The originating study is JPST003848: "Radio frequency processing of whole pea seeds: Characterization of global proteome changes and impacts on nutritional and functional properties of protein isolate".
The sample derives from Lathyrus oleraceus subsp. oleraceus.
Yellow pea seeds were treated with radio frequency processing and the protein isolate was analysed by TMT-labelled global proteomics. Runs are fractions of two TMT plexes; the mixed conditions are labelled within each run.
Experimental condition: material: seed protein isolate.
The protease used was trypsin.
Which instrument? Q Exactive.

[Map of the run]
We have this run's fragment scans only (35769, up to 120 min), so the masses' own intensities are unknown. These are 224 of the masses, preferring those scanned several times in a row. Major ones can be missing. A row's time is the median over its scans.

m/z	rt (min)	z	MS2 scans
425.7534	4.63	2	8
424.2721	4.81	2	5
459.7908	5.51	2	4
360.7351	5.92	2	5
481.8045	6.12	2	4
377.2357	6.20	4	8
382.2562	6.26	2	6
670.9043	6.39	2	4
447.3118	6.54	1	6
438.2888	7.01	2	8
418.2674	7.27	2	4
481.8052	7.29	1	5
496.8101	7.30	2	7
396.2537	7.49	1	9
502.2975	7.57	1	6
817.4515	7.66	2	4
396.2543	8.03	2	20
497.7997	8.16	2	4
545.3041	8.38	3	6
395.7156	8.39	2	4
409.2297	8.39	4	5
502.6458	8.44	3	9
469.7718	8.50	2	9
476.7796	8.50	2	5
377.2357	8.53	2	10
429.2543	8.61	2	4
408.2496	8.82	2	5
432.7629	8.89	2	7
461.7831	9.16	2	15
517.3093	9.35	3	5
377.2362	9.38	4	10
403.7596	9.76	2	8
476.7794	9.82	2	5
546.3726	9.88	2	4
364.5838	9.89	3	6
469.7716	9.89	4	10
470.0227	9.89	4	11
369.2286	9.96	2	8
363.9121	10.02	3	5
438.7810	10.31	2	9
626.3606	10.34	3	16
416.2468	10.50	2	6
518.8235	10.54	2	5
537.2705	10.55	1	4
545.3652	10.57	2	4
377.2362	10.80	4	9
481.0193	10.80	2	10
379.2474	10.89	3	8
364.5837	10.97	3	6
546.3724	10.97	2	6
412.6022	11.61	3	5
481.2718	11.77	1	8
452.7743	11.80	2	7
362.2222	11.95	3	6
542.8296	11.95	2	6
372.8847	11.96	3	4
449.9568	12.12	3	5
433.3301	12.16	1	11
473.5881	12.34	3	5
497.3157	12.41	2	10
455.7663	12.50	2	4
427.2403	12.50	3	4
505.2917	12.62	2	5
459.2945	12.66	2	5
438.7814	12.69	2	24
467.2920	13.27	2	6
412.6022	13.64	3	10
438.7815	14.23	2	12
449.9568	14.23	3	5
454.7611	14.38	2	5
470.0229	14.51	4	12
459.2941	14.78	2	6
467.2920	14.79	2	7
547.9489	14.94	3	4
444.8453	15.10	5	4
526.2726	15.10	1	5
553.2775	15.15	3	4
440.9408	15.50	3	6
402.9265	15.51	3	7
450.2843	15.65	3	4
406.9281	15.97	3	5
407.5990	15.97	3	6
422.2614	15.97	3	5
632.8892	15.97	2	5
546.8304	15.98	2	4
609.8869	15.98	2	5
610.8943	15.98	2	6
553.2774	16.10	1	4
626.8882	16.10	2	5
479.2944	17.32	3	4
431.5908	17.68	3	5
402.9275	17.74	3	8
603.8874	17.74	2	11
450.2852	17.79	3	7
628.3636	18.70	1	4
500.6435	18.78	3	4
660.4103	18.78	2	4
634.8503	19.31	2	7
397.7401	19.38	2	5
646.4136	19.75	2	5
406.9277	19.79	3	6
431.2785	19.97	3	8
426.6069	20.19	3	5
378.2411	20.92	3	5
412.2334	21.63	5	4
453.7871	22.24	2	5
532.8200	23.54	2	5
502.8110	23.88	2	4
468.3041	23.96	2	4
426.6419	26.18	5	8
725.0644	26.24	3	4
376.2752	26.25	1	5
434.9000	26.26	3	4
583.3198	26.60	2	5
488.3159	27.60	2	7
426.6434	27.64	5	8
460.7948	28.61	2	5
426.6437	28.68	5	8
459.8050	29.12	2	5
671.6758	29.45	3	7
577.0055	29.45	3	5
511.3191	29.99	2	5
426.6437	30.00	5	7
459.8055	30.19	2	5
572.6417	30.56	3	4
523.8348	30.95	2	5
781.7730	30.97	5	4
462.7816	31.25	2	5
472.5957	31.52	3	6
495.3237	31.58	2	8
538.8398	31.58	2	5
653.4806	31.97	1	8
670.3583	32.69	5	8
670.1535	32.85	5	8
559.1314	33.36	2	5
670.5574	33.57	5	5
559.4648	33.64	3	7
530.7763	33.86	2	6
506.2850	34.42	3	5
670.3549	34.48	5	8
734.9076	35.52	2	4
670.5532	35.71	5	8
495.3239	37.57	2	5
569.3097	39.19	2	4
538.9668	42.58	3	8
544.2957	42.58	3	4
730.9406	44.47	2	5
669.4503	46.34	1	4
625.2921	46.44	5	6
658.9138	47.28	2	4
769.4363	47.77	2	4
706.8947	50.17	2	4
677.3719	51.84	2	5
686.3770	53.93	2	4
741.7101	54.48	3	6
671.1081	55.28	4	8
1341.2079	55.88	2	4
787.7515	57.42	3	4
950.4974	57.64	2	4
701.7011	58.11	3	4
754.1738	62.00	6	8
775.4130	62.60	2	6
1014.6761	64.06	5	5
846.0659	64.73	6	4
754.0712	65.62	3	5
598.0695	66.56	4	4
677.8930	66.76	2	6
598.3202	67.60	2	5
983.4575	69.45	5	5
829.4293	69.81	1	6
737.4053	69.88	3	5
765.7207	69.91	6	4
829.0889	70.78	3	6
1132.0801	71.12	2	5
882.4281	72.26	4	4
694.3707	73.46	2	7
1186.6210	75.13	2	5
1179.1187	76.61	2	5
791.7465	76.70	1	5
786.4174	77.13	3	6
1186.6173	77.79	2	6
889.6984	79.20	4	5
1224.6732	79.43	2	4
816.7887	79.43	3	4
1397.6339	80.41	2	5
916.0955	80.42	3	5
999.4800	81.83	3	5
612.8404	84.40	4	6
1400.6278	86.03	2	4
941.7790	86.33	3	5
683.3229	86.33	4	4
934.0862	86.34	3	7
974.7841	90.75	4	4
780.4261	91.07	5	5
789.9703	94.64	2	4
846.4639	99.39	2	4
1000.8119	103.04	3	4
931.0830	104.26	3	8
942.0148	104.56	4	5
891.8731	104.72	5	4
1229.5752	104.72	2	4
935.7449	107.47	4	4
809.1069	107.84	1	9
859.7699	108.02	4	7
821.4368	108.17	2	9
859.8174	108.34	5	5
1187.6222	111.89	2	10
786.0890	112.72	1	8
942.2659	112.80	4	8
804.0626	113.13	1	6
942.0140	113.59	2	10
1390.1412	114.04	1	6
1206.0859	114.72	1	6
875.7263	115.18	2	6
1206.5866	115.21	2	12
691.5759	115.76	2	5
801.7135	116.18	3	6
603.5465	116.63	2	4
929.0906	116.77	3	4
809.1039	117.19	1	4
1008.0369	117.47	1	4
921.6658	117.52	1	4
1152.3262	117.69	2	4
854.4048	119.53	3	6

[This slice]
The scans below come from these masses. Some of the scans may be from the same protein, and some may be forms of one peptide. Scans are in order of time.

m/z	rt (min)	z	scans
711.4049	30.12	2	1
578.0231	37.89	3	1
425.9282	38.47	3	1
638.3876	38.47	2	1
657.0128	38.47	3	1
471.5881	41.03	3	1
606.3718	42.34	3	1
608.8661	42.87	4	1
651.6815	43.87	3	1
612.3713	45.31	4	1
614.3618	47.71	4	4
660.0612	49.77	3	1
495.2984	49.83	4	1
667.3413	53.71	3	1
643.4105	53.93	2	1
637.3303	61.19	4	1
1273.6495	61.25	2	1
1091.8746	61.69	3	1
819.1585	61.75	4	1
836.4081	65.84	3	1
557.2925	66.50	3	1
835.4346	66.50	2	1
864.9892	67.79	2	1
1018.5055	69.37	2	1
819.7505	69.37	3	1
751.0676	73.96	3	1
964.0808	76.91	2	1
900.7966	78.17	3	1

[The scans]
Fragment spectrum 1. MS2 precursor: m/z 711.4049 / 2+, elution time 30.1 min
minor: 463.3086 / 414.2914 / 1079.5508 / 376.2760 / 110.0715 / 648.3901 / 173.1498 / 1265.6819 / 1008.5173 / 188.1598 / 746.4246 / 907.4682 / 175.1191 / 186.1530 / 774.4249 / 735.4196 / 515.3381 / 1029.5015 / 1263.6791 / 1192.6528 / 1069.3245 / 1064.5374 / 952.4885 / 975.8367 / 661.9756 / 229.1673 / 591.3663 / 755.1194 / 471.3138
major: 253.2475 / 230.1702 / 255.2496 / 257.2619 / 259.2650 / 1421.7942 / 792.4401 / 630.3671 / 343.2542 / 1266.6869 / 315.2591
First choice: [+229.1629]-IATDGSGQSK[+229.1629]
Assignment confidence: almost certain
From: Polyadenylate-binding protein (KIW84_060351, A0A9D4W2D5)
Explained peaks:
* 376.2760 = y1 +K[+229.1629]
* 463.3086 = y2 +S
* 591.3663 = y3 +Q
* 648.3901 = y4 +G
* 735.4196 = y5 +S
* 792.4401 = y6 +G
* 907.4682 = y7 +D
* 1008.5173 = y8 +T
* 1079.5508 = y9 +A
* 343.2542 = b1 +[+229.1629]-I
* 414.2914 = b2 +A
* 515.3381 = b3 +T
* 630.3671 = b4 +D
* 774.4249 = b6 +GS
* 1029.5015 = b9-NH3
* 315.2591 = a1
* 746.4246 = a6
* 1421.7942 = precursor
* 230.1702 = tag ion

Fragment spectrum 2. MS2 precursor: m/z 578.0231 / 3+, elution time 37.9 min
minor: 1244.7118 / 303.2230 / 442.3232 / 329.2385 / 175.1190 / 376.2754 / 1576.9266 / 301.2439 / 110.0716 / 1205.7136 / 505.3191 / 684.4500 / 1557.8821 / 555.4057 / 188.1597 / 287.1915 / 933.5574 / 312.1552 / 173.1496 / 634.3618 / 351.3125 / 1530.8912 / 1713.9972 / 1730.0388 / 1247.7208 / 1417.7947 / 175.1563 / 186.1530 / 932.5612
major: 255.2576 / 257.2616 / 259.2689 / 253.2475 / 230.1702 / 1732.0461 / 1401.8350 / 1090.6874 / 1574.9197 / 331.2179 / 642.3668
First choice: [+229.1629]-TPVDVK[+229.1629]EEK[+229.1629]
Assignment confidence: almost certain
From: Uncharacterized protein (KIW84_032973, A0A9D4XWD7)
Explained peaks:
* 376.2754 = y1 +K[+229.1629]
* 505.3191 = y2 +E
* 634.3618 = y3 +E
* 1090.6874 = y5 +VK[+229.1629]
* 1205.7136 = y6 +D
* 1401.8350 = y8 +PV
* 331.2179 = b1 +[+229.1629]-T
* 642.3668 = b4 +PVD
* 303.2230 = a1
* 1732.0461 = precursor
* 230.1702 = tag ion

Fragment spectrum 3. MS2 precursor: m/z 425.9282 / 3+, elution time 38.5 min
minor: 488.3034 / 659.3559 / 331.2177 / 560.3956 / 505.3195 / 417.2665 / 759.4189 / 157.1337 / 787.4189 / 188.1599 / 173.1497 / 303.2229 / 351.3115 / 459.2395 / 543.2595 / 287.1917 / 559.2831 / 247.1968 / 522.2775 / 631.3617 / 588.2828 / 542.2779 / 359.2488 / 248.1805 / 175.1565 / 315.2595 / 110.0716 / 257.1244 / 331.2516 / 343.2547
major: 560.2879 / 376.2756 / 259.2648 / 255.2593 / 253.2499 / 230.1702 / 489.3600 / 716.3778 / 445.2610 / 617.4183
First choice: [+229.1629]-TNDVGALK[+229.1629]
Assignment confidence: almost certain
From: Uncharacterized protein (KIW84_032973, A0A9D4XWD7)
Explained peaks:
* 376.2756 = y1 +K[+229.1629]
* 489.3600 = y2 +L
* 560.3956 = y3 +A
* 617.4183 = y4 +G
* 331.2177 = b1 +[+229.1629]-T
* 445.2610 = b2 +N
* 560.2879 = b3 +D
* 659.3559 = b4 +V
* 716.3778 = b5 +G
* 787.4189 = b6 +A
* 359.2488 = y1-NH3
* 542.2779 = b3-H2O
* 543.2595 = b3-NH3
* 303.2229 = a1
* 417.2665 = a2
* 631.3617 = a4
* 759.4189 = a6
* 230.1702 = tag ion

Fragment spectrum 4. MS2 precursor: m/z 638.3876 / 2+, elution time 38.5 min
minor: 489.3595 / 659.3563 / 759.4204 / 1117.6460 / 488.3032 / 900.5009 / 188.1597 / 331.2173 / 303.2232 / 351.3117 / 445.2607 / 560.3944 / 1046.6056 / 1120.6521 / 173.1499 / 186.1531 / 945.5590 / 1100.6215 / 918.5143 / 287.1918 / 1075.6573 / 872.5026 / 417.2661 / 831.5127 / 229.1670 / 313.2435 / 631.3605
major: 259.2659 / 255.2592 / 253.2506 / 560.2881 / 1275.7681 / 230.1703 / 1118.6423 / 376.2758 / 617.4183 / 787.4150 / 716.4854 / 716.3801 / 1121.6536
Same neutral mass as scan 3, in a different charge state and at about the same time. Recurring here: that scan's b3, b4, b5, b6, y1, y2, y3 and y4.
First choice: [+229.1629]-TNDVGALK[+229.1629]
Assignment confidence: almost certain
From: Uncharacterized protein (KIW84_032973, A0A9D4XWD7)
Explained peaks:
* 376.2758 = y1 +K[+229.1629]
* 489.3595 = y2 +L
* 560.3944 = y3 +A
* 617.4183 = y4 +G
* 716.4854 = y5 +V
* 831.5127 = y6 +D
* 945.5590 = y7 +N
* 331.2173 = b1 +[+229.1629]-T
* 445.2607 = b2 +N
* 560.2881 = b3 +D
* 659.3563 = b4 +V
* 716.3801 = b5 +G
* 787.4150 = b6 +A
* 900.5009 = b7 +L
* 303.2232 = a1
* 417.2661 = a2
* 631.3605 = a4
* 759.4204 = a6
* 872.5026 = a7
* 1275.7681 = precursor
* 230.1703 = tag ion

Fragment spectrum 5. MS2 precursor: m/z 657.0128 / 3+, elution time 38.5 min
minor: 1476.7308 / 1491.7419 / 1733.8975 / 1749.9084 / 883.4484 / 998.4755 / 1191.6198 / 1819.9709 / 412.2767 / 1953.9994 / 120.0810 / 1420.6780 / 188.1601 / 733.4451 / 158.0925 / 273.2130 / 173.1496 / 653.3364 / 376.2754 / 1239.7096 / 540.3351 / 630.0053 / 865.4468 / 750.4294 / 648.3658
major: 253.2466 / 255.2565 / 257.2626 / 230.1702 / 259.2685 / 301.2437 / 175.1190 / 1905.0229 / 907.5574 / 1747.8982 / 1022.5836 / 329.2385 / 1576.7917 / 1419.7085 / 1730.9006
First choice: [+229.1629]-VM[+15.9949]QNNDDK[+229.1629]FLDR
Assignment confidence: highly likely
From: Cupin type-1 domain-containing protein (KIW84_076090, A0A9D4VX01)
Explained peaks:
* 175.1190 = y1 +R
* 907.5574 = y5
* 1022.5836 = y6 +D
* 329.2385 = b1 +[+229.1629]-V
* 158.0925 = y1-NH3
* 1476.7308 = y10-NH3
* 1576.7917 = y11-CH4SO
* 412.2767 = b2-CH4SO
* 540.3351 = b3-CH4SO
* 883.4484 = b6-CH4SO
* 998.4755 = b7-CH4SO
* 1730.9006 = b11-CH4SO
* 301.2437 = a1
* 733.4451 = int(DK[+229.1629]FL)
* 120.0810 = F immonium
* 230.1702 = tag ion

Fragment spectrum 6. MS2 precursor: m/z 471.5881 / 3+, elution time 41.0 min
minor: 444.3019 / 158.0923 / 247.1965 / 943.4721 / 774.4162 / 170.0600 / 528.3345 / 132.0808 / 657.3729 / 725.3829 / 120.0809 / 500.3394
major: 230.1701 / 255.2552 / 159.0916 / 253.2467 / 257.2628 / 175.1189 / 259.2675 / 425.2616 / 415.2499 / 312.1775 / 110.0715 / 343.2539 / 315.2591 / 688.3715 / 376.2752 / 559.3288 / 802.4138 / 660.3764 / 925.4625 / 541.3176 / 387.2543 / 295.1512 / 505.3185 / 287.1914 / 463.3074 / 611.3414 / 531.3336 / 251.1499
First choice: [+229.1629]-IESENWLHR
Assignment confidence: almost certain
From: isopentenyl-diphosphate Delta-isomerase (KIW84_033422, A0A9D4Y0M5)
Explained peaks:
* 175.1189 = y1 +R
* 312.1775 = y2 +H
* 425.2616 = y3 +L
* 611.3414 = y4 +W
* 725.3829 = y5 +N
* 343.2539 = b1 +[+229.1629]-I
* 559.3288 = b3 +ES
* 688.3715 = b4 +E
* 802.4138 = b5 +N
* 158.0923 = y1-NH3
* 295.1512 = y2-NH3
* 541.3176 = b3-H2O
* 315.2591 = a1
* 444.3019 = a2
* 531.3336 = a3
* 660.3764 = a4
* 774.4162 = a5
* 251.1499 = int(LH)
* 110.0715 = H immonium
* 159.0916 = W immonium
* 230.1701 = tag ion

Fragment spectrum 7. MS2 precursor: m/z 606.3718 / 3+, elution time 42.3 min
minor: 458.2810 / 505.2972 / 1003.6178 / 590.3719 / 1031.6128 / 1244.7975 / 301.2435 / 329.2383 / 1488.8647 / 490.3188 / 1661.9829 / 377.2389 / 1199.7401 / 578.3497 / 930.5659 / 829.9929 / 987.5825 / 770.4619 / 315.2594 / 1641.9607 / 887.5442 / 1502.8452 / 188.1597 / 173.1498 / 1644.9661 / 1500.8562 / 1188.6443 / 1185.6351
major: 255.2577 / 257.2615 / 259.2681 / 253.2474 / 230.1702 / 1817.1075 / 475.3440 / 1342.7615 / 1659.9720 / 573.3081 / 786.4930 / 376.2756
First choice: [+229.1629]-VEDK[+229.1629]TPVDVK[+229.1629]
Assignment confidence: almost certain
From: Uncharacterized protein (KIW84_032973, A0A9D4XWD7)
Explained peaks:
* 376.2756 = y1 +K[+229.1629]
* 475.3440 = y2 +V
* 590.3719 = y3 +D
* 786.4930 = y5 +PV
* 887.5442 = y6 +T
* 1244.7975 = y7 +K[+229.1629]
* 1488.8647 = y9 +ED
* 329.2383 = b1 +[+229.1629]-V
* 458.2810 = b2 +E
* 573.3081 = b3 +D
* 930.5659 = b4 +K[+229.1629]
* 1031.6128 = b5 +T
* 1342.7615 = b8 +PVD
* 301.2435 = a1
* 1003.6178 = a5
* 1817.1075 = precursor
* 230.1702 = tag ion

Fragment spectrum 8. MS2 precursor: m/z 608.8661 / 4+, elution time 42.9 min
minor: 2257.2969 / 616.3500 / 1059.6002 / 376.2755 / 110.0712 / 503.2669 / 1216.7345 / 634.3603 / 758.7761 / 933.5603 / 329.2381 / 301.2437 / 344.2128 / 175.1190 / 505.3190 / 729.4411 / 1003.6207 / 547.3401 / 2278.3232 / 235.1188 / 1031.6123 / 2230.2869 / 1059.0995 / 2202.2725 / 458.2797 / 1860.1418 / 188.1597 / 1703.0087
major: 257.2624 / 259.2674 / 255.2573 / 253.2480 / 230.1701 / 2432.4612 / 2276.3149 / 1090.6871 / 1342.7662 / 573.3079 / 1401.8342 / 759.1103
Compared with scan 7, the neutral mass is about 615.34 Da heavier. Shared peaks include that scan's b1, b2, b3, b5, b8 and y1. Moved by the same mass: scan 7's y2 to 1090.6871 (y5 here), y5 to 1401.8342 (y8 here), y7 to 1860.1418 (y10 here).
First choice: [+229.1629]-VEDK[+229.1629]TPVDVK[+229.1629]EEK[+229.1629]
Assignment confidence: almost certain
From: Uncharacterized protein (KIW84_032973, A0A9D4XWD7)
Explained peaks:
* 376.2755 = y1 +K[+229.1629]
* 505.3190 = y2 +E
* 634.3603 = y3 +E
* 1090.6871 = y5 +VK[+229.1629]
* 1401.8342 = y8 +PVD
* 1860.1418 = y10 +K[+229.1629]T
* 329.2381 = b1 +[+229.1629]-V
* 458.2797 = b2 +E
* 573.3079 = b3 +D
* 1031.6123 = b5 +K[+229.1629]T
* 1342.7662 = b8 +PVD
* 616.3500 = y3-H2O
* 301.2437 = a1
* 1003.6207 = a5
* 230.1701 = tag ion

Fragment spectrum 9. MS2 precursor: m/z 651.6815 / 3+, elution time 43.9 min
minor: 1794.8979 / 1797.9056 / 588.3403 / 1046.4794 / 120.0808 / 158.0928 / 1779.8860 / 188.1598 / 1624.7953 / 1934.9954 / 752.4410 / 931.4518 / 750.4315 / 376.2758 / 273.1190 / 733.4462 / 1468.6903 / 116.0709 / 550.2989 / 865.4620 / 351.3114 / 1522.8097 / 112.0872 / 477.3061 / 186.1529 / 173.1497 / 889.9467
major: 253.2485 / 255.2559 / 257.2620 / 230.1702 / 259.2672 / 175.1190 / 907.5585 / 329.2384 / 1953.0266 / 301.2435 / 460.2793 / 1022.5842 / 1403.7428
Compared with scan 5, this peptide measures about 15.99 Da lighter. Recurring here: that scan's b1, y1, y5 and y6.
First choice: [+229.1629]-VMQNNDDK[+229.1629]FLDR
Assignment confidence: almost certain
From: Cupin type-1 domain-containing protein (KIW84_076090, A0A9D4VX01)
Explained peaks:
* 175.1190 = y1 +R
* 550.2989 = y4 +FLD
* 907.5585 = y5 +K[+229.1629]
* 1022.5842 = y6 +D
* 1624.7953 = y11
* 329.2384 = b1 +[+229.1629]-V
* 460.2793 = b2 +M
* 588.3403 = b3 +Q
* 931.4518 = b6 +NND
* 1046.4794 = b7 +D
* 1403.7428 = b8 +K[+229.1629]
* 158.0928 = y1-NH3
* 273.1190 = y2-NH3
* 301.2435 = a1
* 1953.0266 = precursor
* 733.4462 = int(DK[+229.1629]FL)
* 112.0872 = R-NH3 immonium
* 120.0808 = F immonium
* 230.1702 = tag ion

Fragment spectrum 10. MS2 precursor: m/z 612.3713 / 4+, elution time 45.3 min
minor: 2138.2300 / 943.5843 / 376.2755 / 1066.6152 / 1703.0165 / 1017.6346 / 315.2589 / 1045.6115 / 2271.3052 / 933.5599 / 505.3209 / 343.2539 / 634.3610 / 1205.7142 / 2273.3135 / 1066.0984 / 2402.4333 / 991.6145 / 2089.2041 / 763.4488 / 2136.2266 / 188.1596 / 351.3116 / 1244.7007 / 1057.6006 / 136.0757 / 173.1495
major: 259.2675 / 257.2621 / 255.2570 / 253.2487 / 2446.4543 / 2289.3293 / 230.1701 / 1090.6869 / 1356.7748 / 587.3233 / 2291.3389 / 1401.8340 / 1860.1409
First choice: [+229.1629]-VED[+14.0157]K[+229.1629]TPVDVK[+229.1629]EEK[+229.1629]
Assignment confidence: about even
Lower-ranked matches: [+229.1629]-VE[+14.0157]DK[+229.1629]TPVDVK[+229.1629]EEK[+229.1629], less likely
From: Uncharacterized protein (KIW84_032973, A0A9D4XWD7), if the peptide is right
Explained peaks under the best match:
* 376.2755 = y1 +K[+229.1629]
* 505.3209 = y2 +E
* 634.3610 = y3 +E
* 991.6145 = y4 +K[+229.1629]
* 1090.6869 = y5 +V
* 1205.7142 = y6 +D
* 1401.8340 = y8 +PV
* 1860.1409 = y10 +K[+229.1629]T
* 587.3233 = b3 +[+229.1629]-VED[+14.0157]
* 1356.7748 = b8
* 2446.4543 = precursor
* 230.1701 = tag ion

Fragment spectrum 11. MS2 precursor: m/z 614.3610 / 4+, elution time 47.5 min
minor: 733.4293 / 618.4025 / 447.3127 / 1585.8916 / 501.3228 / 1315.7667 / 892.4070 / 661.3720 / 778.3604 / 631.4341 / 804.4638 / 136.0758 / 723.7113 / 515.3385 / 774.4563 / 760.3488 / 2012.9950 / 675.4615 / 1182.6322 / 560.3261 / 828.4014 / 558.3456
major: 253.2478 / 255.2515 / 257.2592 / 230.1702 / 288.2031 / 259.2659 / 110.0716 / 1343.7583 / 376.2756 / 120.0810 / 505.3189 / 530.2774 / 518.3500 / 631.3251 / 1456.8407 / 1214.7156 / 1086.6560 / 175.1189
First choice: [+229.1629]-K[+229.1629]LQEEQELETHLAAK[+229.1629]
Assignment confidence: almost certain
From: UBX domain-containing protein (KIW84_042067, A0A9D5AS47)
Explained peaks:
* 376.2756 = y1 +K[+229.1629]
* 447.3127 = y2 +A
* 518.3500 = y3 +A
* 631.4341 = y4 +L
* 1086.6560 = b5
* 1214.7156 = b6 +Q
* 1343.7583 = b7 +E
* 1456.8407 = b8 +L
* 1585.8916 = b9 +E
* 501.3228 = y3-NH3
* 1315.7667 = a7
* 110.0716 = H immonium
* 230.1702 = tag ion

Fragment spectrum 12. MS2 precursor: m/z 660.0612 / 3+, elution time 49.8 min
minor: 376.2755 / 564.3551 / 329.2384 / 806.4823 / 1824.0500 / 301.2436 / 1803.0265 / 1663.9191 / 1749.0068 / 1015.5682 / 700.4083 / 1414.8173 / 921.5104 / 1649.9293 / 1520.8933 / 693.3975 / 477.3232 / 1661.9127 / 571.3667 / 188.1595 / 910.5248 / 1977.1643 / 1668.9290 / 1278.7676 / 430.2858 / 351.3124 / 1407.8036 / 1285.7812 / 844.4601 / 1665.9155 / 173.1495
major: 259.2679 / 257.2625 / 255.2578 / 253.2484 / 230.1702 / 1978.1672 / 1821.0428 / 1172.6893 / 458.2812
First choice: [+229.1629]-VEIEK[+229.1629]DLESTK[+229.1629]
Assignment confidence: almost certain
From: Uncharacterized protein (KIW84_032973, A0A9D4XWD7)
Explained peaks:
* 376.2755 = y1 +K[+229.1629]
* 477.3232 = y2 +T
* 564.3551 = y3 +S
* 693.3975 = y4 +E
* 806.4823 = y5 +L
* 921.5104 = y6 +D
* 1278.7676 = y7 +K[+229.1629]
* 1407.8036 = y8 +E
* 1520.8933 = y9 +I
* 1649.9293 = y10 +E
* 329.2384 = b1 +[+229.1629]-V
* 458.2812 = b2 +E
* 571.3667 = b3 +I
* 700.4083 = b4 +E
* 1172.6893 = b6 +K[+229.1629]D
* 1285.7812 = b7 +L
* 1414.8173 = b8 +E
* 301.2436 = a1
* 430.2858 = a2
* 1978.1672 = precursor
* 230.1702 = tag ion

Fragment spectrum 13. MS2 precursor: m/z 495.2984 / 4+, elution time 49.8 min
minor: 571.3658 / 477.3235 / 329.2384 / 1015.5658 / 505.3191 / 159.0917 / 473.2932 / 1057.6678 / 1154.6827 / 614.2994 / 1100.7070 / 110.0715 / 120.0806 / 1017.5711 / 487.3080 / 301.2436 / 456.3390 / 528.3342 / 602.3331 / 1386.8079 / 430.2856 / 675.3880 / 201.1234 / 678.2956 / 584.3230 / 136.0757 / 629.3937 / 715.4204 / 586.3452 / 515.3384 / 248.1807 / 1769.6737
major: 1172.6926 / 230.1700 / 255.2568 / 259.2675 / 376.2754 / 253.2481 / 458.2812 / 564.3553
Same neutral mass as scan 12, in a different charge state and at about the same time. Recurring here: that scan's b1, b2, b3, b6, y1, y2 and y3.
First choice: [+229.1629]-VEIEK[+229.1629]DLESTK[+229.1629]
Assignment confidence: almost certain
From: Uncharacterized protein (KIW84_032973, A0A9D4XWD7)
Explained peaks:
* 376.2754 = y1 +K[+229.1629]
* 477.3235 = y2 +T
* 564.3553 = y3 +S
* 329.2384 = b1 +[+229.1629]-V
* 458.2812 = b2 +E
* 571.3658 = b3 +I
* 1057.6678 = b5 +EK[+229.1629]
* 1172.6926 = b6 +D
* 675.3880 = y4-H2O
* 1154.6827 = b6-H2O
* 301.2436 = a1
* 430.2856 = a2
* 473.2932 = int(K[+229.1629]D)
* 487.3080 = int(EK[+229.1629])
* 584.3230 = int(EK[+229.1629]D-H2O)
* 602.3331 = int(EK[+229.1629]D)
* 715.4204 = int(IEK[+229.1629]D)
* 230.1700 = tag ion

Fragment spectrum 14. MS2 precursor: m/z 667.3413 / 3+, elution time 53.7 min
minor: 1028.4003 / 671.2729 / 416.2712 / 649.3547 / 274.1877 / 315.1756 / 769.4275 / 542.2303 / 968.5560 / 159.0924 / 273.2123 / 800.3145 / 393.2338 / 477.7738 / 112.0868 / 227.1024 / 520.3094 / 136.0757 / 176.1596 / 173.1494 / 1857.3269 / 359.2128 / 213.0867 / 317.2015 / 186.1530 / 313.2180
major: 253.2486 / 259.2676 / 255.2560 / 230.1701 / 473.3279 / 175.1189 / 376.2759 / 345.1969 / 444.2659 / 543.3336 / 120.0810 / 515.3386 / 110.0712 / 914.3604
First choice: [+229.1629]-YC[+45.9877]EENNVQSALPK[+229.1629] as its M+1 isotope
Assignment confidence: highly likely
From: Obg-like ATPase 1 (KIW84_014590, A0A9D5BN33)
Explained peaks:
* 376.2759 = y1 +K[+229.1629]
* 473.3279 = y2 +P
* 543.3336 = y8^2+
* 393.2338 = b1 +[+229.1629]-Y
* 542.2303 = b2 +C[+45.9877]
* 671.2729 = b3 +E
* 800.3145 = b4 +E
* 914.3604 = b5 +N
* 1028.4003 = b6 +N
* 136.0757 = Y immonium
* 230.1701 = tag ion

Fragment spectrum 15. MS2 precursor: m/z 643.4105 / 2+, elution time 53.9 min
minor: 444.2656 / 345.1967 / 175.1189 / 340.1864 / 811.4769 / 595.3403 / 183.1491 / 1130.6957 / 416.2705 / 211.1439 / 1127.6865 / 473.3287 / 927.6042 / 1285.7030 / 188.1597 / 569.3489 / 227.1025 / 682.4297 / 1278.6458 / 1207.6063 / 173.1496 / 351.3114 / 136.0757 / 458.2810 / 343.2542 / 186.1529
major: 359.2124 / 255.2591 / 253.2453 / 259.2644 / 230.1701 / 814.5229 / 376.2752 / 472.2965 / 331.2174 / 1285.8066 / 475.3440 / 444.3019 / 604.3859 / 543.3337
First choice: [+229.1629]-EIPIEVK[+229.1629]
Assignment confidence: almost certain
From: UBX domain-containing protein (KIW84_042067, A0A9D5AS47)
Explained peaks:
* 376.2752 = y1 +K[+229.1629]
* 475.3440 = y2 +V
* 604.3859 = y3 +E
* 814.5229 = y5 +PI
* 927.6042 = y6 +I
* 359.2124 = b1 +[+229.1629]-E
* 472.2965 = b2 +I
* 569.3489 = b3 +P
* 682.4297 = b4 +I
* 811.4769 = b5 +E
* 331.2174 = a1
* 444.3019 = a2
* 1285.8066 = precursor
* 340.1864 = int(PIE)
* 230.1701 = tag ion

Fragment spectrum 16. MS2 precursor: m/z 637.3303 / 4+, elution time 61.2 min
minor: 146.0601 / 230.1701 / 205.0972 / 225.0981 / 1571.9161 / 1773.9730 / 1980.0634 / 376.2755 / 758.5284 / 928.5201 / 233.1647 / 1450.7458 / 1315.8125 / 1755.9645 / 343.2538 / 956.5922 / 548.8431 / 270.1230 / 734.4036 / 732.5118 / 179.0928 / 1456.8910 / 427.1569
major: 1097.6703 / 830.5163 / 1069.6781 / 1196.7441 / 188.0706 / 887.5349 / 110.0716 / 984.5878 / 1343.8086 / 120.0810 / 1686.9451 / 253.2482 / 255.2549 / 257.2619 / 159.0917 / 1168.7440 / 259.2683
First choice: [+229.1629]-K[+229.1629]QDGPIVFIDDSHSESQW
Assignment confidence: almost certain
From: Cupin type-1 domain-containing protein (KIW84_076090, A0A9D4VX01)
Explained peaks:
* 205.0972 = y1 +W
* 830.5163 = b3 +[+229.1629]-K[+229.1629]QD
* 887.5349 = b4 +G
* 984.5878 = b5 +P
* 1097.6703 = b6 +I
* 1196.7441 = b7 +V
* 1343.8086 = b8 +F
* 1456.8910 = b9 +I
* 1571.9161 = b10 +D
* 1686.9451 = b11 +D
* 1773.9730 = b12 +S
* 1755.9645 = b12-H2O
* 1980.0634 = b14-H2O
* 956.5922 = a5
* 1069.6781 = a6
* 1168.7440 = a7
* 1315.8125 = a8
* 225.0981 = int(SH)
* 427.1569 = int(DSHS)
* 110.0716 = H immonium
* 120.0810 = F immonium
* 159.0917 = W immonium
* 230.1701 = tag ion

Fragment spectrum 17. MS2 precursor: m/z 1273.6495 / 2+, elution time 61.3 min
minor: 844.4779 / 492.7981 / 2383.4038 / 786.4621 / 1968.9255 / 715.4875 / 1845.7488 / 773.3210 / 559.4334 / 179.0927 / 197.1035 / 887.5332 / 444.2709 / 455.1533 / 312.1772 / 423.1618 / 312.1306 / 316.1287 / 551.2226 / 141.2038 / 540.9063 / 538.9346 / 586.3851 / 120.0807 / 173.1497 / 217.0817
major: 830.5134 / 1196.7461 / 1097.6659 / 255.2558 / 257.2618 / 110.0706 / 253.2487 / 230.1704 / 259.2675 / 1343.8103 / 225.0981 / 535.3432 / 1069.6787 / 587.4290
The same neutral mass as scan 16, at another charge and at about the same time. The peaks in common include that scan's b3, b4, b6, b7 and b8.
First choice: [+229.1629]-K[+229.1629]QDGPIVFIDDSHSESQW
Assignment confidence: almost certain
From: Cupin type-1 domain-containing protein (KIW84_076090, A0A9D4VX01)
Explained peaks:
* 773.3210 = y6
* 587.4290 = b1 +[+229.1629]-K[+229.1629]
* 715.4875 = b2 +Q
* 830.5134 = b3 +D
* 887.5332 = b4 +G
* 1097.6659 = b6 +PI
* 1196.7461 = b7 +V
* 1343.8103 = b8 +F
* 786.4621 = b10^2+ +ID
* 316.1287 = y2-NH3
* 559.4334 = a1
* 1069.6787 = a6
* 197.1035 = int(SH-CO)
* 217.0817 = int(SE)
* 225.0981 = int(SH)
* 312.1306 = int(SHS)
* 455.1533 = int(DDSH)
* 110.0706 = H immonium
* 120.0807 = F immonium
* 230.1704 = tag ion

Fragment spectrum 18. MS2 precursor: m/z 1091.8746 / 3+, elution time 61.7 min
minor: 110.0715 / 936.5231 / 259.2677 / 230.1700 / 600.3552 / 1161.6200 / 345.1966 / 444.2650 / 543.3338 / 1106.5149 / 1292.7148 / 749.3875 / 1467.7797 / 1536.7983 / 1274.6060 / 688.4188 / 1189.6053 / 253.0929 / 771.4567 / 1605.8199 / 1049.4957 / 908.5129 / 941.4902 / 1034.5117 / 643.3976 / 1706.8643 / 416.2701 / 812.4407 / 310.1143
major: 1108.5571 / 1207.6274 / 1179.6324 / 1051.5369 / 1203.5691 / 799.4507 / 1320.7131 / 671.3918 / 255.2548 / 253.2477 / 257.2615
First choice: [+229.1629]-DVVGAQHDGVIFSSTWAAPGGGGEK[+229.1629]EED
Assignment confidence: almost certain
From: Cupin type-1 domain-containing protein (KIW84_076090, A0A9D4VX01)
Explained peaks:
* 749.3875 = y4
* 1049.4957 = y8
* 1106.5149 = y9 +G
* 1203.5691 = y10 +P
* 1274.6060 = y11 +A
* 345.1966 = b1 +[+229.1629]-D
* 444.2650 = b2 +V
* 543.3338 = b3 +V
* 600.3552 = b4 +G
* 671.3918 = b5 +A
* 799.4507 = b6 +Q
* 1051.5369 = b8 +HD
* 1108.5571 = b9 +G
* 1207.6274 = b10 +V
* 1320.7131 = b11 +I
* 1467.7797 = b12 +F
* 1034.5117 = b8-NH3
* 1189.6053 = b10-H2O
* 1536.7983 = b13-H2O
* 416.2701 = a2
* 643.3976 = a5
* 771.4567 = a6
* 1179.6324 = a10
* 1292.7148 = a11
* 253.0929 = int(HD)
* 310.1143 = int(HDG)
* 110.0715 = H immonium
* 230.1700 = tag ion

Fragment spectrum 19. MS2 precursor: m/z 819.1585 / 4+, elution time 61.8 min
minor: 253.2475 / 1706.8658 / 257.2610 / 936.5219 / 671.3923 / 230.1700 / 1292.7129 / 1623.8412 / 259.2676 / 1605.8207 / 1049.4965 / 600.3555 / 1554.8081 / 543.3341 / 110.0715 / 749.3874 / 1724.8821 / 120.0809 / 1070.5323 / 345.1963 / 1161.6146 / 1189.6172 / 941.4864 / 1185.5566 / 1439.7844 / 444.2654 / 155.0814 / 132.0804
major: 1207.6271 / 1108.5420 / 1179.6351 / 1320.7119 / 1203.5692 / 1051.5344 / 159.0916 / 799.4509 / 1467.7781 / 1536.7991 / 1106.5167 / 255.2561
Same neutral mass as scan 18, at another charge and at about the same time. Shared peaks include that scan's b8, b10, b11, b12, y4, y8, y9 and y10.
First choice: [+229.1629]-DVVGAQHDGVIFSSTWAAPGGGGEK[+229.1629]EED
Assignment confidence: almost certain
From: Cupin type-1 domain-containing protein (KIW84_076090, A0A9D4VX01)
Explained peaks:
* 749.3874 = y4
* 1049.4965 = y8
* 1106.5167 = y9 +G
* 1203.5692 = y10 +P
* 345.1963 = b1 +[+229.1629]-D
* 444.2654 = b2 +V
* 543.3341 = b3 +V
* 600.3555 = b4 +G
* 671.3923 = b5 +A
* 799.4509 = b6 +Q
* 1051.5344 = b8 +HD
* 1207.6271 = b10 +GV
* 1320.7119 = b11 +I
* 1467.7781 = b12 +F
* 1554.8081 = b13 +S
* 1185.5566 = y10-H2O
* 1189.6172 = b10-H2O
* 1536.7991 = b13-H2O
* 1623.8412 = b14-H2O
* 1724.8821 = b15-H2O
* 1179.6351 = a10
* 1292.7129 = a11
* 1439.7844 = a12
* 155.0814 = int(PG)
* 110.0715 = H immonium
* 120.0809 = F immonium
* 159.0916 = W immonium
* 230.1700 = tag ion

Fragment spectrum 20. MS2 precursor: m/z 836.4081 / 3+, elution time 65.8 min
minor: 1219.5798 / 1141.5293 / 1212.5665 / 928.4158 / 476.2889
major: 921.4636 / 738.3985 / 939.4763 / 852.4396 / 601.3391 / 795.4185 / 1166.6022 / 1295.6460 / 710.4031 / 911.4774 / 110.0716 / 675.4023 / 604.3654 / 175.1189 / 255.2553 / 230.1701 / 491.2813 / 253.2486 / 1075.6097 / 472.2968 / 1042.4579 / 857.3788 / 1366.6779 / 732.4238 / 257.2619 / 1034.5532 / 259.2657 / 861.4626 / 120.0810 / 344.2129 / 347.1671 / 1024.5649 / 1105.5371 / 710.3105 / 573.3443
First choice: [+229.1629]-LEEHGGSLNEAVNAFFSEGDR
Assignment confidence: almost certain
From: UBX domain-containing protein (KIW84_042067, A0A9D5AS47)
Explained peaks:
* 175.1189 = y1 +R
* 347.1671 = y3 +GD
* 710.3105 = y6 +FSE
* 857.3788 = y7 +F
* 928.4158 = y8 +A
* 1042.4579 = y9 +N
* 1141.5293 = y10 +V
* 1212.5665 = y11 +A
* 472.2968 = b2 +[+229.1629]-LE
* 601.3391 = b3 +E
* 738.3985 = b4 +H
* 795.4185 = b5 +G
* 852.4396 = b6 +G
* 939.4763 = b7 +S
* 1166.6022 = b9 +LN
* 1295.6460 = b10 +E
* 1366.6779 = b11 +A
* 921.4636 = b7-H2O
* 1034.5532 = b8-H2O
* 573.3443 = a3
* 710.4031 = a4
* 911.4774 = a7
* 110.0716 = H immonium
* 120.0810 = F immonium
* 230.1701 = tag ion

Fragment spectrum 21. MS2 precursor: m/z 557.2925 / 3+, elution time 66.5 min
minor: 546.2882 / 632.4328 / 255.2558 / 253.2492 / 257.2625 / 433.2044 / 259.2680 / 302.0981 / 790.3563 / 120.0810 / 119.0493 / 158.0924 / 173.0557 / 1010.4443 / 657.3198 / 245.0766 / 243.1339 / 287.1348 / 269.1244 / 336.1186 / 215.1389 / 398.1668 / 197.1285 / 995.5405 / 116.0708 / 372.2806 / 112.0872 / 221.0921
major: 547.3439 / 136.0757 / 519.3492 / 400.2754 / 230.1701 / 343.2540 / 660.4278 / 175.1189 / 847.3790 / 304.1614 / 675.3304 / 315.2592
First choice: [+229.1629]-LGFIYGDELEER
Assignment confidence: almost certain
From: Cupin type-1 domain-containing protein (KIW84_076090, A0A9D4VX01)
Explained peaks:
* 175.1189 = y1 +R
* 304.1614 = y2 +E
* 433.2044 = y3 +E
* 546.2882 = y4 +L
* 675.3304 = y5 +E
* 790.3563 = y6 +D
* 847.3790 = y7 +G
* 1010.4443 = y8 +Y
* 343.2540 = b1 +[+229.1629]-L
* 400.2754 = b2 +G
* 547.3439 = b3 +F
* 660.4278 = b4 +I
* 995.5405 = b7 +YGD
* 158.0924 = y1-NH3
* 287.1348 = y2-NH3
* 657.3198 = y5-H2O
* 315.2592 = a1
* 372.2806 = a2
* 519.3492 = a3
* 632.4328 = a4
* 173.0557 = int(GD)
* 215.1389 = int(EL-CO)
* 221.0921 = int(YG)
* 243.1339 = int(EL)
* 245.0766 = int(DE)
* 302.0981 = int(GDE)
* 336.1186 = int(YGD)
* 112.0872 = R-NH3 immonium
* 120.0810 = F immonium
* 136.0757 = Y immonium
* 230.1701 = tag ion

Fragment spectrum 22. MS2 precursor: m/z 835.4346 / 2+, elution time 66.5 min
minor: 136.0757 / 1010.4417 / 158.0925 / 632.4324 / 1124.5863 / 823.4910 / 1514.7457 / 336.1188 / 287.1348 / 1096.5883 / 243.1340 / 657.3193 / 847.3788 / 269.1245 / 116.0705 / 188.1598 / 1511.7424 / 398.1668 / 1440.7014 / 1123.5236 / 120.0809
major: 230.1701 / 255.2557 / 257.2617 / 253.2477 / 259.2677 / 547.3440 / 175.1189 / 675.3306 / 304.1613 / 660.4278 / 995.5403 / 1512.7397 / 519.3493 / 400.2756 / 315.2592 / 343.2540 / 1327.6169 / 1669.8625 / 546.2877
Same neutral mass as scan 21, in a different charge state and at about the same time. The peaks in common include scan 21's b4, b7, y1, y2, y4, y5, y7 and y8.
First choice: [+229.1629]-LGFIYGDELEER
Assignment confidence: almost certain
From: Cupin type-1 domain-containing protein (KIW84_076090, A0A9D4VX01)
Explained peaks:
* 175.1189 = y1 +R
* 304.1613 = y2 +E
* 546.2877 = y4 +LE
* 675.3306 = y5 +E
* 847.3788 = y7 +GD
* 1010.4417 = y8 +Y
* 1123.5236 = y9 +I
* 1327.6169 = y11 +GF
* 343.2540 = b1 +[+229.1629]-L
* 400.2756 = b2 +G
* 547.3440 = b3 +F
* 660.4278 = b4 +I
* 823.4910 = b5 +Y
* 995.5403 = b7 +GD
* 1124.5863 = b8 +E
* 158.0925 = y1-NH3
* 287.1348 = y2-NH3
* 657.3193 = y5-H2O
* 315.2592 = a1
* 519.3493 = a3
* 632.4324 = a4
* 1096.5883 = a8
* 1669.8625 = precursor
* 243.1340 = int(EL)
* 336.1188 = int(YGD)
* 120.0809 = F immonium
* 136.0757 = Y immonium
* 230.1701 = tag ion

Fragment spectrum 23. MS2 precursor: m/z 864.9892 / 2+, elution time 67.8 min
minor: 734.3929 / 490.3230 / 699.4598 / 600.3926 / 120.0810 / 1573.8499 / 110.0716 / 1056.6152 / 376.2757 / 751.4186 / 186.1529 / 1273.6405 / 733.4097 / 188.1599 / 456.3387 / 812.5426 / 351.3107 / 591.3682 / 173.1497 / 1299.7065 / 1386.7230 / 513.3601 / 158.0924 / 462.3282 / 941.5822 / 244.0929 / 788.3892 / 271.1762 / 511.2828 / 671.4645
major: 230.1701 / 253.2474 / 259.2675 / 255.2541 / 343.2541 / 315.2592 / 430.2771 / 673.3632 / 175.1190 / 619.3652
First choice: [+229.1629]-LLGSVLEDQDAALR
Assignment confidence: almost certain
From: Uncharacterized protein (KIW84_058243, A0A9D5AP37)
Explained peaks:
* 175.1190 = y1 +R
* 430.2771 = y4 +AAL
* 673.3632 = y6 +QD
* 788.3892 = y7 +D
* 1273.6405 = y12
* 1386.7230 = y13 +L
* 343.2541 = b1 +[+229.1629]-L
* 456.3387 = b2 +L
* 513.3601 = b3 +G
* 600.3926 = b4 +S
* 699.4598 = b5 +V
* 812.5426 = b6 +L
* 941.5822 = b7 +E
* 1056.6152 = b8 +D
* 1299.7065 = b10 +QD
* 158.0924 = y1-NH3
* 271.1762 = y2-NH3
* 315.2592 = a1
* 671.4645 = a5
* 230.1701 = tag ion

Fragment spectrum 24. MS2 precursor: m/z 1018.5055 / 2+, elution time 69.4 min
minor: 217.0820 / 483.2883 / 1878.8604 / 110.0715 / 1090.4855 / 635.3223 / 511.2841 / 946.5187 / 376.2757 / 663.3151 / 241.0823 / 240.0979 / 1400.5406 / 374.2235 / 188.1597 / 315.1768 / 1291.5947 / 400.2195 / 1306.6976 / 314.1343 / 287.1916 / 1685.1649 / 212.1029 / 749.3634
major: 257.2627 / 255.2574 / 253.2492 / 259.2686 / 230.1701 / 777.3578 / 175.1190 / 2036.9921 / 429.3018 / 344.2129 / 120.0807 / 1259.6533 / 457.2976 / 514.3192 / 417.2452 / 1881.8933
First choice: [+229.1629]-GGIGC[+45.9877]NPSELSISELER
Assignment confidence: highly likely
From: Glutamate dehydrogenase (KIW84_032986, A0A9D4XVG4)
Explained peaks:
* 175.1190 = y1 +R
* 417.2452 = y3 +LE
* 946.5187 = y8
* 1259.6533 = y11 +PSE
* 287.1916 = b1 +[+229.1629]-G
* 344.2129 = b2 +G
* 457.2976 = b3 +I
* 514.3192 = b4 +G
* 663.3151 = b5 +C[+45.9877]
* 777.3578 = b6 +N
* 1090.4855 = b9 +PSE
* 400.2195 = y3-NH3
* 429.3018 = a3
* 635.3223 = a5
* 749.3634 = a6
* 314.1343 = int(PSE)
* 230.1701 = tag ion

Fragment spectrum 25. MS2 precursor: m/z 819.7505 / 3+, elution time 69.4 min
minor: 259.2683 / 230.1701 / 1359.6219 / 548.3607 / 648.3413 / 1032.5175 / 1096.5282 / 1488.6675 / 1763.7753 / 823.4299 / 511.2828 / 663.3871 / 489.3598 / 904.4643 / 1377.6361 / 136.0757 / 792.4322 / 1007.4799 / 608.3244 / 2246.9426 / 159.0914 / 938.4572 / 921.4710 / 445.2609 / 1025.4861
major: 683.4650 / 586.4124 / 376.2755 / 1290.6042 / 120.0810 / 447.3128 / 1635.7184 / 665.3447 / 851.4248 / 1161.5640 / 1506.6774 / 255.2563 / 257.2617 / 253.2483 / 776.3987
First choice: [+229.1629]-NTYGWSSALDGDDYPPLK[+229.1629]
Assignment confidence: almost certain
From: Cupin type-1 domain-containing protein (KIW84_076090, A0A9D4VX01)
Explained peaks:
* 376.2755 = y1 +K[+229.1629]
* 489.3598 = y2 +L
* 586.4124 = y3 +P
* 683.4650 = y4 +P
* 445.2609 = b2 +[+229.1629]-NT
* 608.3244 = b3 +Y
* 665.3447 = b4 +G
* 851.4248 = b5 +W
* 938.4572 = b6 +S
* 1025.4861 = b7 +S
* 1096.5282 = b8 +A
* 1007.4799 = b7-H2O
* 823.4299 = a5
* 136.0757 = Y immonium
* 159.0914 = W immonium
* 230.1701 = tag ion
Looks chimeric with: [+229.1629]-SGHHQQQEESEEQNEGNSVLSGFSSEFLAQTFNTEEDTAK[+229.1629]/6 at m/z 819.88, with y2 447.3128, b3 511.2828, y3 548.3607, b4 648.3413, y4 663.3871, b5 776.3987, y5 792.4322, b6 904.4643, y6 921.4710, b7 1032.5175, b8 1161.5640, b9 1290.6042, b10 1377.6361, b11 1506.6774, b12 1635.7184, b13 1763.7753

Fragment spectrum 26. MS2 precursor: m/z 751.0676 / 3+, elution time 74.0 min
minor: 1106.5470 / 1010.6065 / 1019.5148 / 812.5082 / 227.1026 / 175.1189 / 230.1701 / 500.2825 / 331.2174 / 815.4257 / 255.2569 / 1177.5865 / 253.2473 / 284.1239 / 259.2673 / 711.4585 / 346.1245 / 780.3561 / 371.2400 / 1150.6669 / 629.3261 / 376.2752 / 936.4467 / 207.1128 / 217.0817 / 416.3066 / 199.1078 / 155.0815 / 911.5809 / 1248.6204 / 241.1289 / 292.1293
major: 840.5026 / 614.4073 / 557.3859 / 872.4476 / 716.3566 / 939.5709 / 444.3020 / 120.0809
First choice: [+229.1629]-TILGPEVAASFGVSEEIM[+15.9949]R
Assignment confidence: almost certain
From: Cupin type-1 domain-containing protein (KIW84_076090, A0A9D4VX01)
Explained peaks:
* 175.1189 = y1 +R
* 780.3561 = y6
* 936.4467 = y8 +GV
* 331.2174 = b1 +[+229.1629]-T
* 444.3020 = b2 +I
* 557.3859 = b3 +L
* 614.4073 = b4 +G
* 711.4585 = b5 +P
* 840.5026 = b6 +E
* 939.5709 = b7 +V
* 1010.6065 = b8 +A
* 371.2400 = y3-CH4SO
* 500.2825 = y4-CH4SO
* 629.3261 = y5-CH4SO
* 716.3566 = y6-CH4SO
* 815.4257 = y7-CH4SO
* 872.4476 = y8-CH4SO
* 1019.5148 = y9-CH4SO
* 1106.5470 = y10-CH4SO
* 1177.5865 = y11-CH4SO
* 1248.6204 = y12-CH4SO
* 1150.6669 = b10-H2O
* 416.3066 = a2
* 812.5082 = a6
* 911.5809 = a7
* 155.0815 = int(GP)
* 199.1078 = int(PE-CO)
* 217.0817 = int(SE)
* 227.1026 = int(PE)
* 284.1239 = int(GPE)
* 292.1293 = int(SFG)
* 346.1245 = int(SEE)
* 120.0809 = F immonium
* 230.1701 = tag ion

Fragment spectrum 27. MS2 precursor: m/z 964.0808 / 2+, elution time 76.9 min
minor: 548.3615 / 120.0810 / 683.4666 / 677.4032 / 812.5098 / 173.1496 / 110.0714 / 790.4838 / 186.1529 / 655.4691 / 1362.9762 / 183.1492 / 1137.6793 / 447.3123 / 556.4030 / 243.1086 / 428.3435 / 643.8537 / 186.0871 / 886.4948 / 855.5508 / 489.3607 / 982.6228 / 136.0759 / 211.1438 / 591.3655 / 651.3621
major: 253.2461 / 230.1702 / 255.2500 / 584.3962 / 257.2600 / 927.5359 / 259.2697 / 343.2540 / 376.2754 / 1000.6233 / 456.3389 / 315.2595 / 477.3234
First choice: [+229.1629]-LLQVEDPLLEATK[+229.1629]
Assignment confidence: almost certain
From: Uncharacterized protein (KIW84_058243, A0A9D5AP37)
Explained peaks:
* 376.2754 = y1 +K[+229.1629]
* 477.3234 = y2 +T
* 548.3615 = y3 +A
* 677.4032 = y4 +E
* 790.4838 = y5 +L
* 1000.6233 = y7 +PL
* 343.2540 = b1 +[+229.1629]-L
* 456.3389 = b2 +L
* 584.3962 = b3 +Q
* 683.4666 = b4 +V
* 812.5098 = b5 +E
* 927.5359 = b6 +D
* 1137.6793 = b8 +PL
* 982.6228 = y7-H2O
* 315.2595 = a1
* 428.3435 = a2
* 556.4030 = a3
* 655.4691 = a4
* 183.1492 = int(PL-CO)
* 211.1438 = int(PL)
* 230.1702 = tag ion

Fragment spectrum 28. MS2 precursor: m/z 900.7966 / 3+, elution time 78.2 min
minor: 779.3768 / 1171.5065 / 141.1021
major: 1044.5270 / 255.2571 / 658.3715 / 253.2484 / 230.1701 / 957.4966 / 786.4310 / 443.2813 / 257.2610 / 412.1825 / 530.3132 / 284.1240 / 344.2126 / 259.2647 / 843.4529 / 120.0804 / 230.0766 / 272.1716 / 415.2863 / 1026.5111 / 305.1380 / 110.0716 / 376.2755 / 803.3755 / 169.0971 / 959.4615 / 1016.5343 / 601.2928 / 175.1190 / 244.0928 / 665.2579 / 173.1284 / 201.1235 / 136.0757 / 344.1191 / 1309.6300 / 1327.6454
First choice: [+229.1629]-NVSQQGNSPADQLASLSLNDNLVS
Assignment confidence: highly likely
From: Polyadenylate-binding protein (KIW84_060351, A0A9D4W2D5)
Explained peaks:
* 344.2126 = b1 +[+229.1629]-N
* 443.2813 = b2 +V
* 530.3132 = b3 +S
* 658.3715 = b4 +Q
* 786.4310 = b5 +Q
* 843.4529 = b6 +G
* 957.4966 = b7 +N
* 1044.5270 = b8 +S
* 1327.6454 = b11 +PAD
* 1026.5111 = b8-H2O
* 1309.6300 = b11-H2O
* 415.2863 = a2
* 1016.5343 = a8
* 141.1021 = int(PA-CO)
* 169.0971 = int(PA)
* 173.1284 = int(SL-CO)
* 201.1235 = int(SL)
* 230.0766 = int(ND)
* 244.0928 = int(DQ)
* 284.1240 = int(PAD)
* 344.1191 = int(NDN)
* 412.1825 = int(PADQ)
* 230.1701 = tag ion

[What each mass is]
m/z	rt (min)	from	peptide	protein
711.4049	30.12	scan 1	[+229.1629]-IATDGSGQSK[+229.1629]	Polyadenylate-binding protein (A0A9D4W2D5)
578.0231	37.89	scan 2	[+229.1629]-TPVDVK[+229.1629]EEK[+229.1629]	Uncharacterized protein (A0A9D4XWD7)
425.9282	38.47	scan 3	[+229.1629]-TNDVGALK[+229.1629]	Uncharacterized protein (A0A9D4XWD7)
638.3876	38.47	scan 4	[+229.1629]-TNDVGALK[+229.1629]	Uncharacterized protein (A0A9D4XWD7)
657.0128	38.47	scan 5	[+229.1629]-VM[+15.9949]QNNDDK[+229.1629]FLDR	Cupin type-1 domain-containing protein (A0A9D4VX01)
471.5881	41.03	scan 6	[+229.1629]-IESENWLHR	isopentenyl-diphosphate Delta-isomerase (A0A9D4Y0M5)
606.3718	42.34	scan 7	[+229.1629]-VEDK[+229.1629]TPVDVK[+229.1629]	Uncharacterized protein (A0A9D4XWD7)
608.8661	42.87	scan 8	[+229.1629]-VEDK[+229.1629]TPVDVK[+229.1629]EEK[+229.1629]	Uncharacterized protein (A0A9D4XWD7)
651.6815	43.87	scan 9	[+229.1629]-VMQNNDDK[+229.1629]FLDR	Cupin type-1 domain-containing protein (A0A9D4VX01)
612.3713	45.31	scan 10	[+229.1629]-VED[+14.0157]K[+229.1629]TPVDVK[+229.1629]EEK[+229.1629] (only a guess)	Uncharacterized protein (A0A9D4XWD7), if the peptide is right
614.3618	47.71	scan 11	[+229.1629]-K[+229.1629]LQEEQELETHLAAK[+229.1629]	UBX domain-containing protein (A0A9D5AS47)
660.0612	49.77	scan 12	[+229.1629]-VEIEK[+229.1629]DLESTK[+229.1629]	Uncharacterized protein (A0A9D4XWD7)
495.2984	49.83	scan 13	[+229.1629]-VEIEK[+229.1629]DLESTK[+229.1629]	Uncharacterized protein (A0A9D4XWD7)
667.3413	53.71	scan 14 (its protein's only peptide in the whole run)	[+229.1629]-YC[+45.9877]EENNVQSALPK[+229.1629] as its M+1 isotope	Obg-like ATPase 1 (A0A9D5BN33) (rests on one peptide)
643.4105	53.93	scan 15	[+229.1629]-EIPIEVK[+229.1629]	UBX domain-containing protein (A0A9D5AS47)
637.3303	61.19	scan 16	[+229.1629]-K[+229.1629]QDGPIVFIDDSHSESQW	Cupin type-1 domain-containing protein (A0A9D4VX01)
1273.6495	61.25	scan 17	[+229.1629]-K[+229.1629]QDGPIVFIDDSHSESQW	Cupin type-1 domain-containing protein (A0A9D4VX01)
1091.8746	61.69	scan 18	[+229.1629]-DVVGAQHDGVIFSSTWAAPGGGGEK[+229.1629]EED	Cupin type-1 domain-containing protein (A0A9D4VX01)
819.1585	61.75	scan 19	[+229.1629]-DVVGAQHDGVIFSSTWAAPGGGGEK[+229.1629]EED	Cupin type-1 domain-containing protein (A0A9D4VX01)
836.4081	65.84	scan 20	[+229.1629]-LEEHGGSLNEAVNAFFSEGDR	UBX domain-containing protein (A0A9D5AS47)
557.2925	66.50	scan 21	[+229.1629]-LGFIYGDELEER	Cupin type-1 domain-containing protein (A0A9D4VX01)
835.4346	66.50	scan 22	[+229.1629]-LGFIYGDELEER	Cupin type-1 domain-containing protein (A0A9D4VX01)
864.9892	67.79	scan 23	[+229.1629]-LLGSVLEDQDAALR	Uncharacterized protein (A0A9D5AP37)
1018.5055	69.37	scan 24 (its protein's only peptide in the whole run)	[+229.1629]-GGIGC[+45.9877]NPSELSISELER	Glutamate dehydrogenase (A0A9D4XVG4) (rests on one peptide)
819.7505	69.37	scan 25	[+229.1629]-NTYGWSSALDGDDYPPLK[+229.1629]	Cupin type-1 domain-containing protein (A0A9D4VX01)
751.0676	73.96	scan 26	[+229.1629]-TILGPEVAASFGVSEEIM[+15.9949]R	Cupin type-1 domain-containing protein (A0A9D4VX01)
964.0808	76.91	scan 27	[+229.1629]-LLQVEDPLLEATK[+229.1629]	Uncharacterized protein (A0A9D5AP37)
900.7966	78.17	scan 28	[+229.1629]-NVSQQGNSPADQLASLSLNDNLVS	Polyadenylate-binding protein (A0A9D4W2D5)

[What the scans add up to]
- Scans 1 and 28: 2 peptides of Polyadenylate-binding protein (KIW84_060351, A0A9D4W2D5). These scans cover residues 148-157 and 622-645 of its 645 residues.
- Scans 2, 3, 4, 7, 8, 12 and 13: 5 peptides of Uncharacterized protein (KIW84_032973, A0A9D4XWD7). These scans cover residues 9-32 and 183-190 of its 232 residues. Scan 10 may belong here too.
- Scans 5, 9, 16, 17, 18, 19, 21, 22, 25 and 26: 6 peptides of Cupin type-1 domain-containing protein (KIW84_076090, A0A9D4VX01). These scans cover residues 28-39, 74-85, 172-189, 263-280 and 383-429 of its 454 residues.
- Scans 11, 15 and 20: 3 peptides of UBX domain-containing protein (KIW84_042067, A0A9D5AS47). These scans cover residues 27-47, 122-128 and 477-491 of its 584 residues.
- Scans 23 and 27: 2 peptides of Uncharacterized protein (KIW84_058243, A0A9D5AP37). These scans cover residues 697-709 and 873-886 of its 952 residues.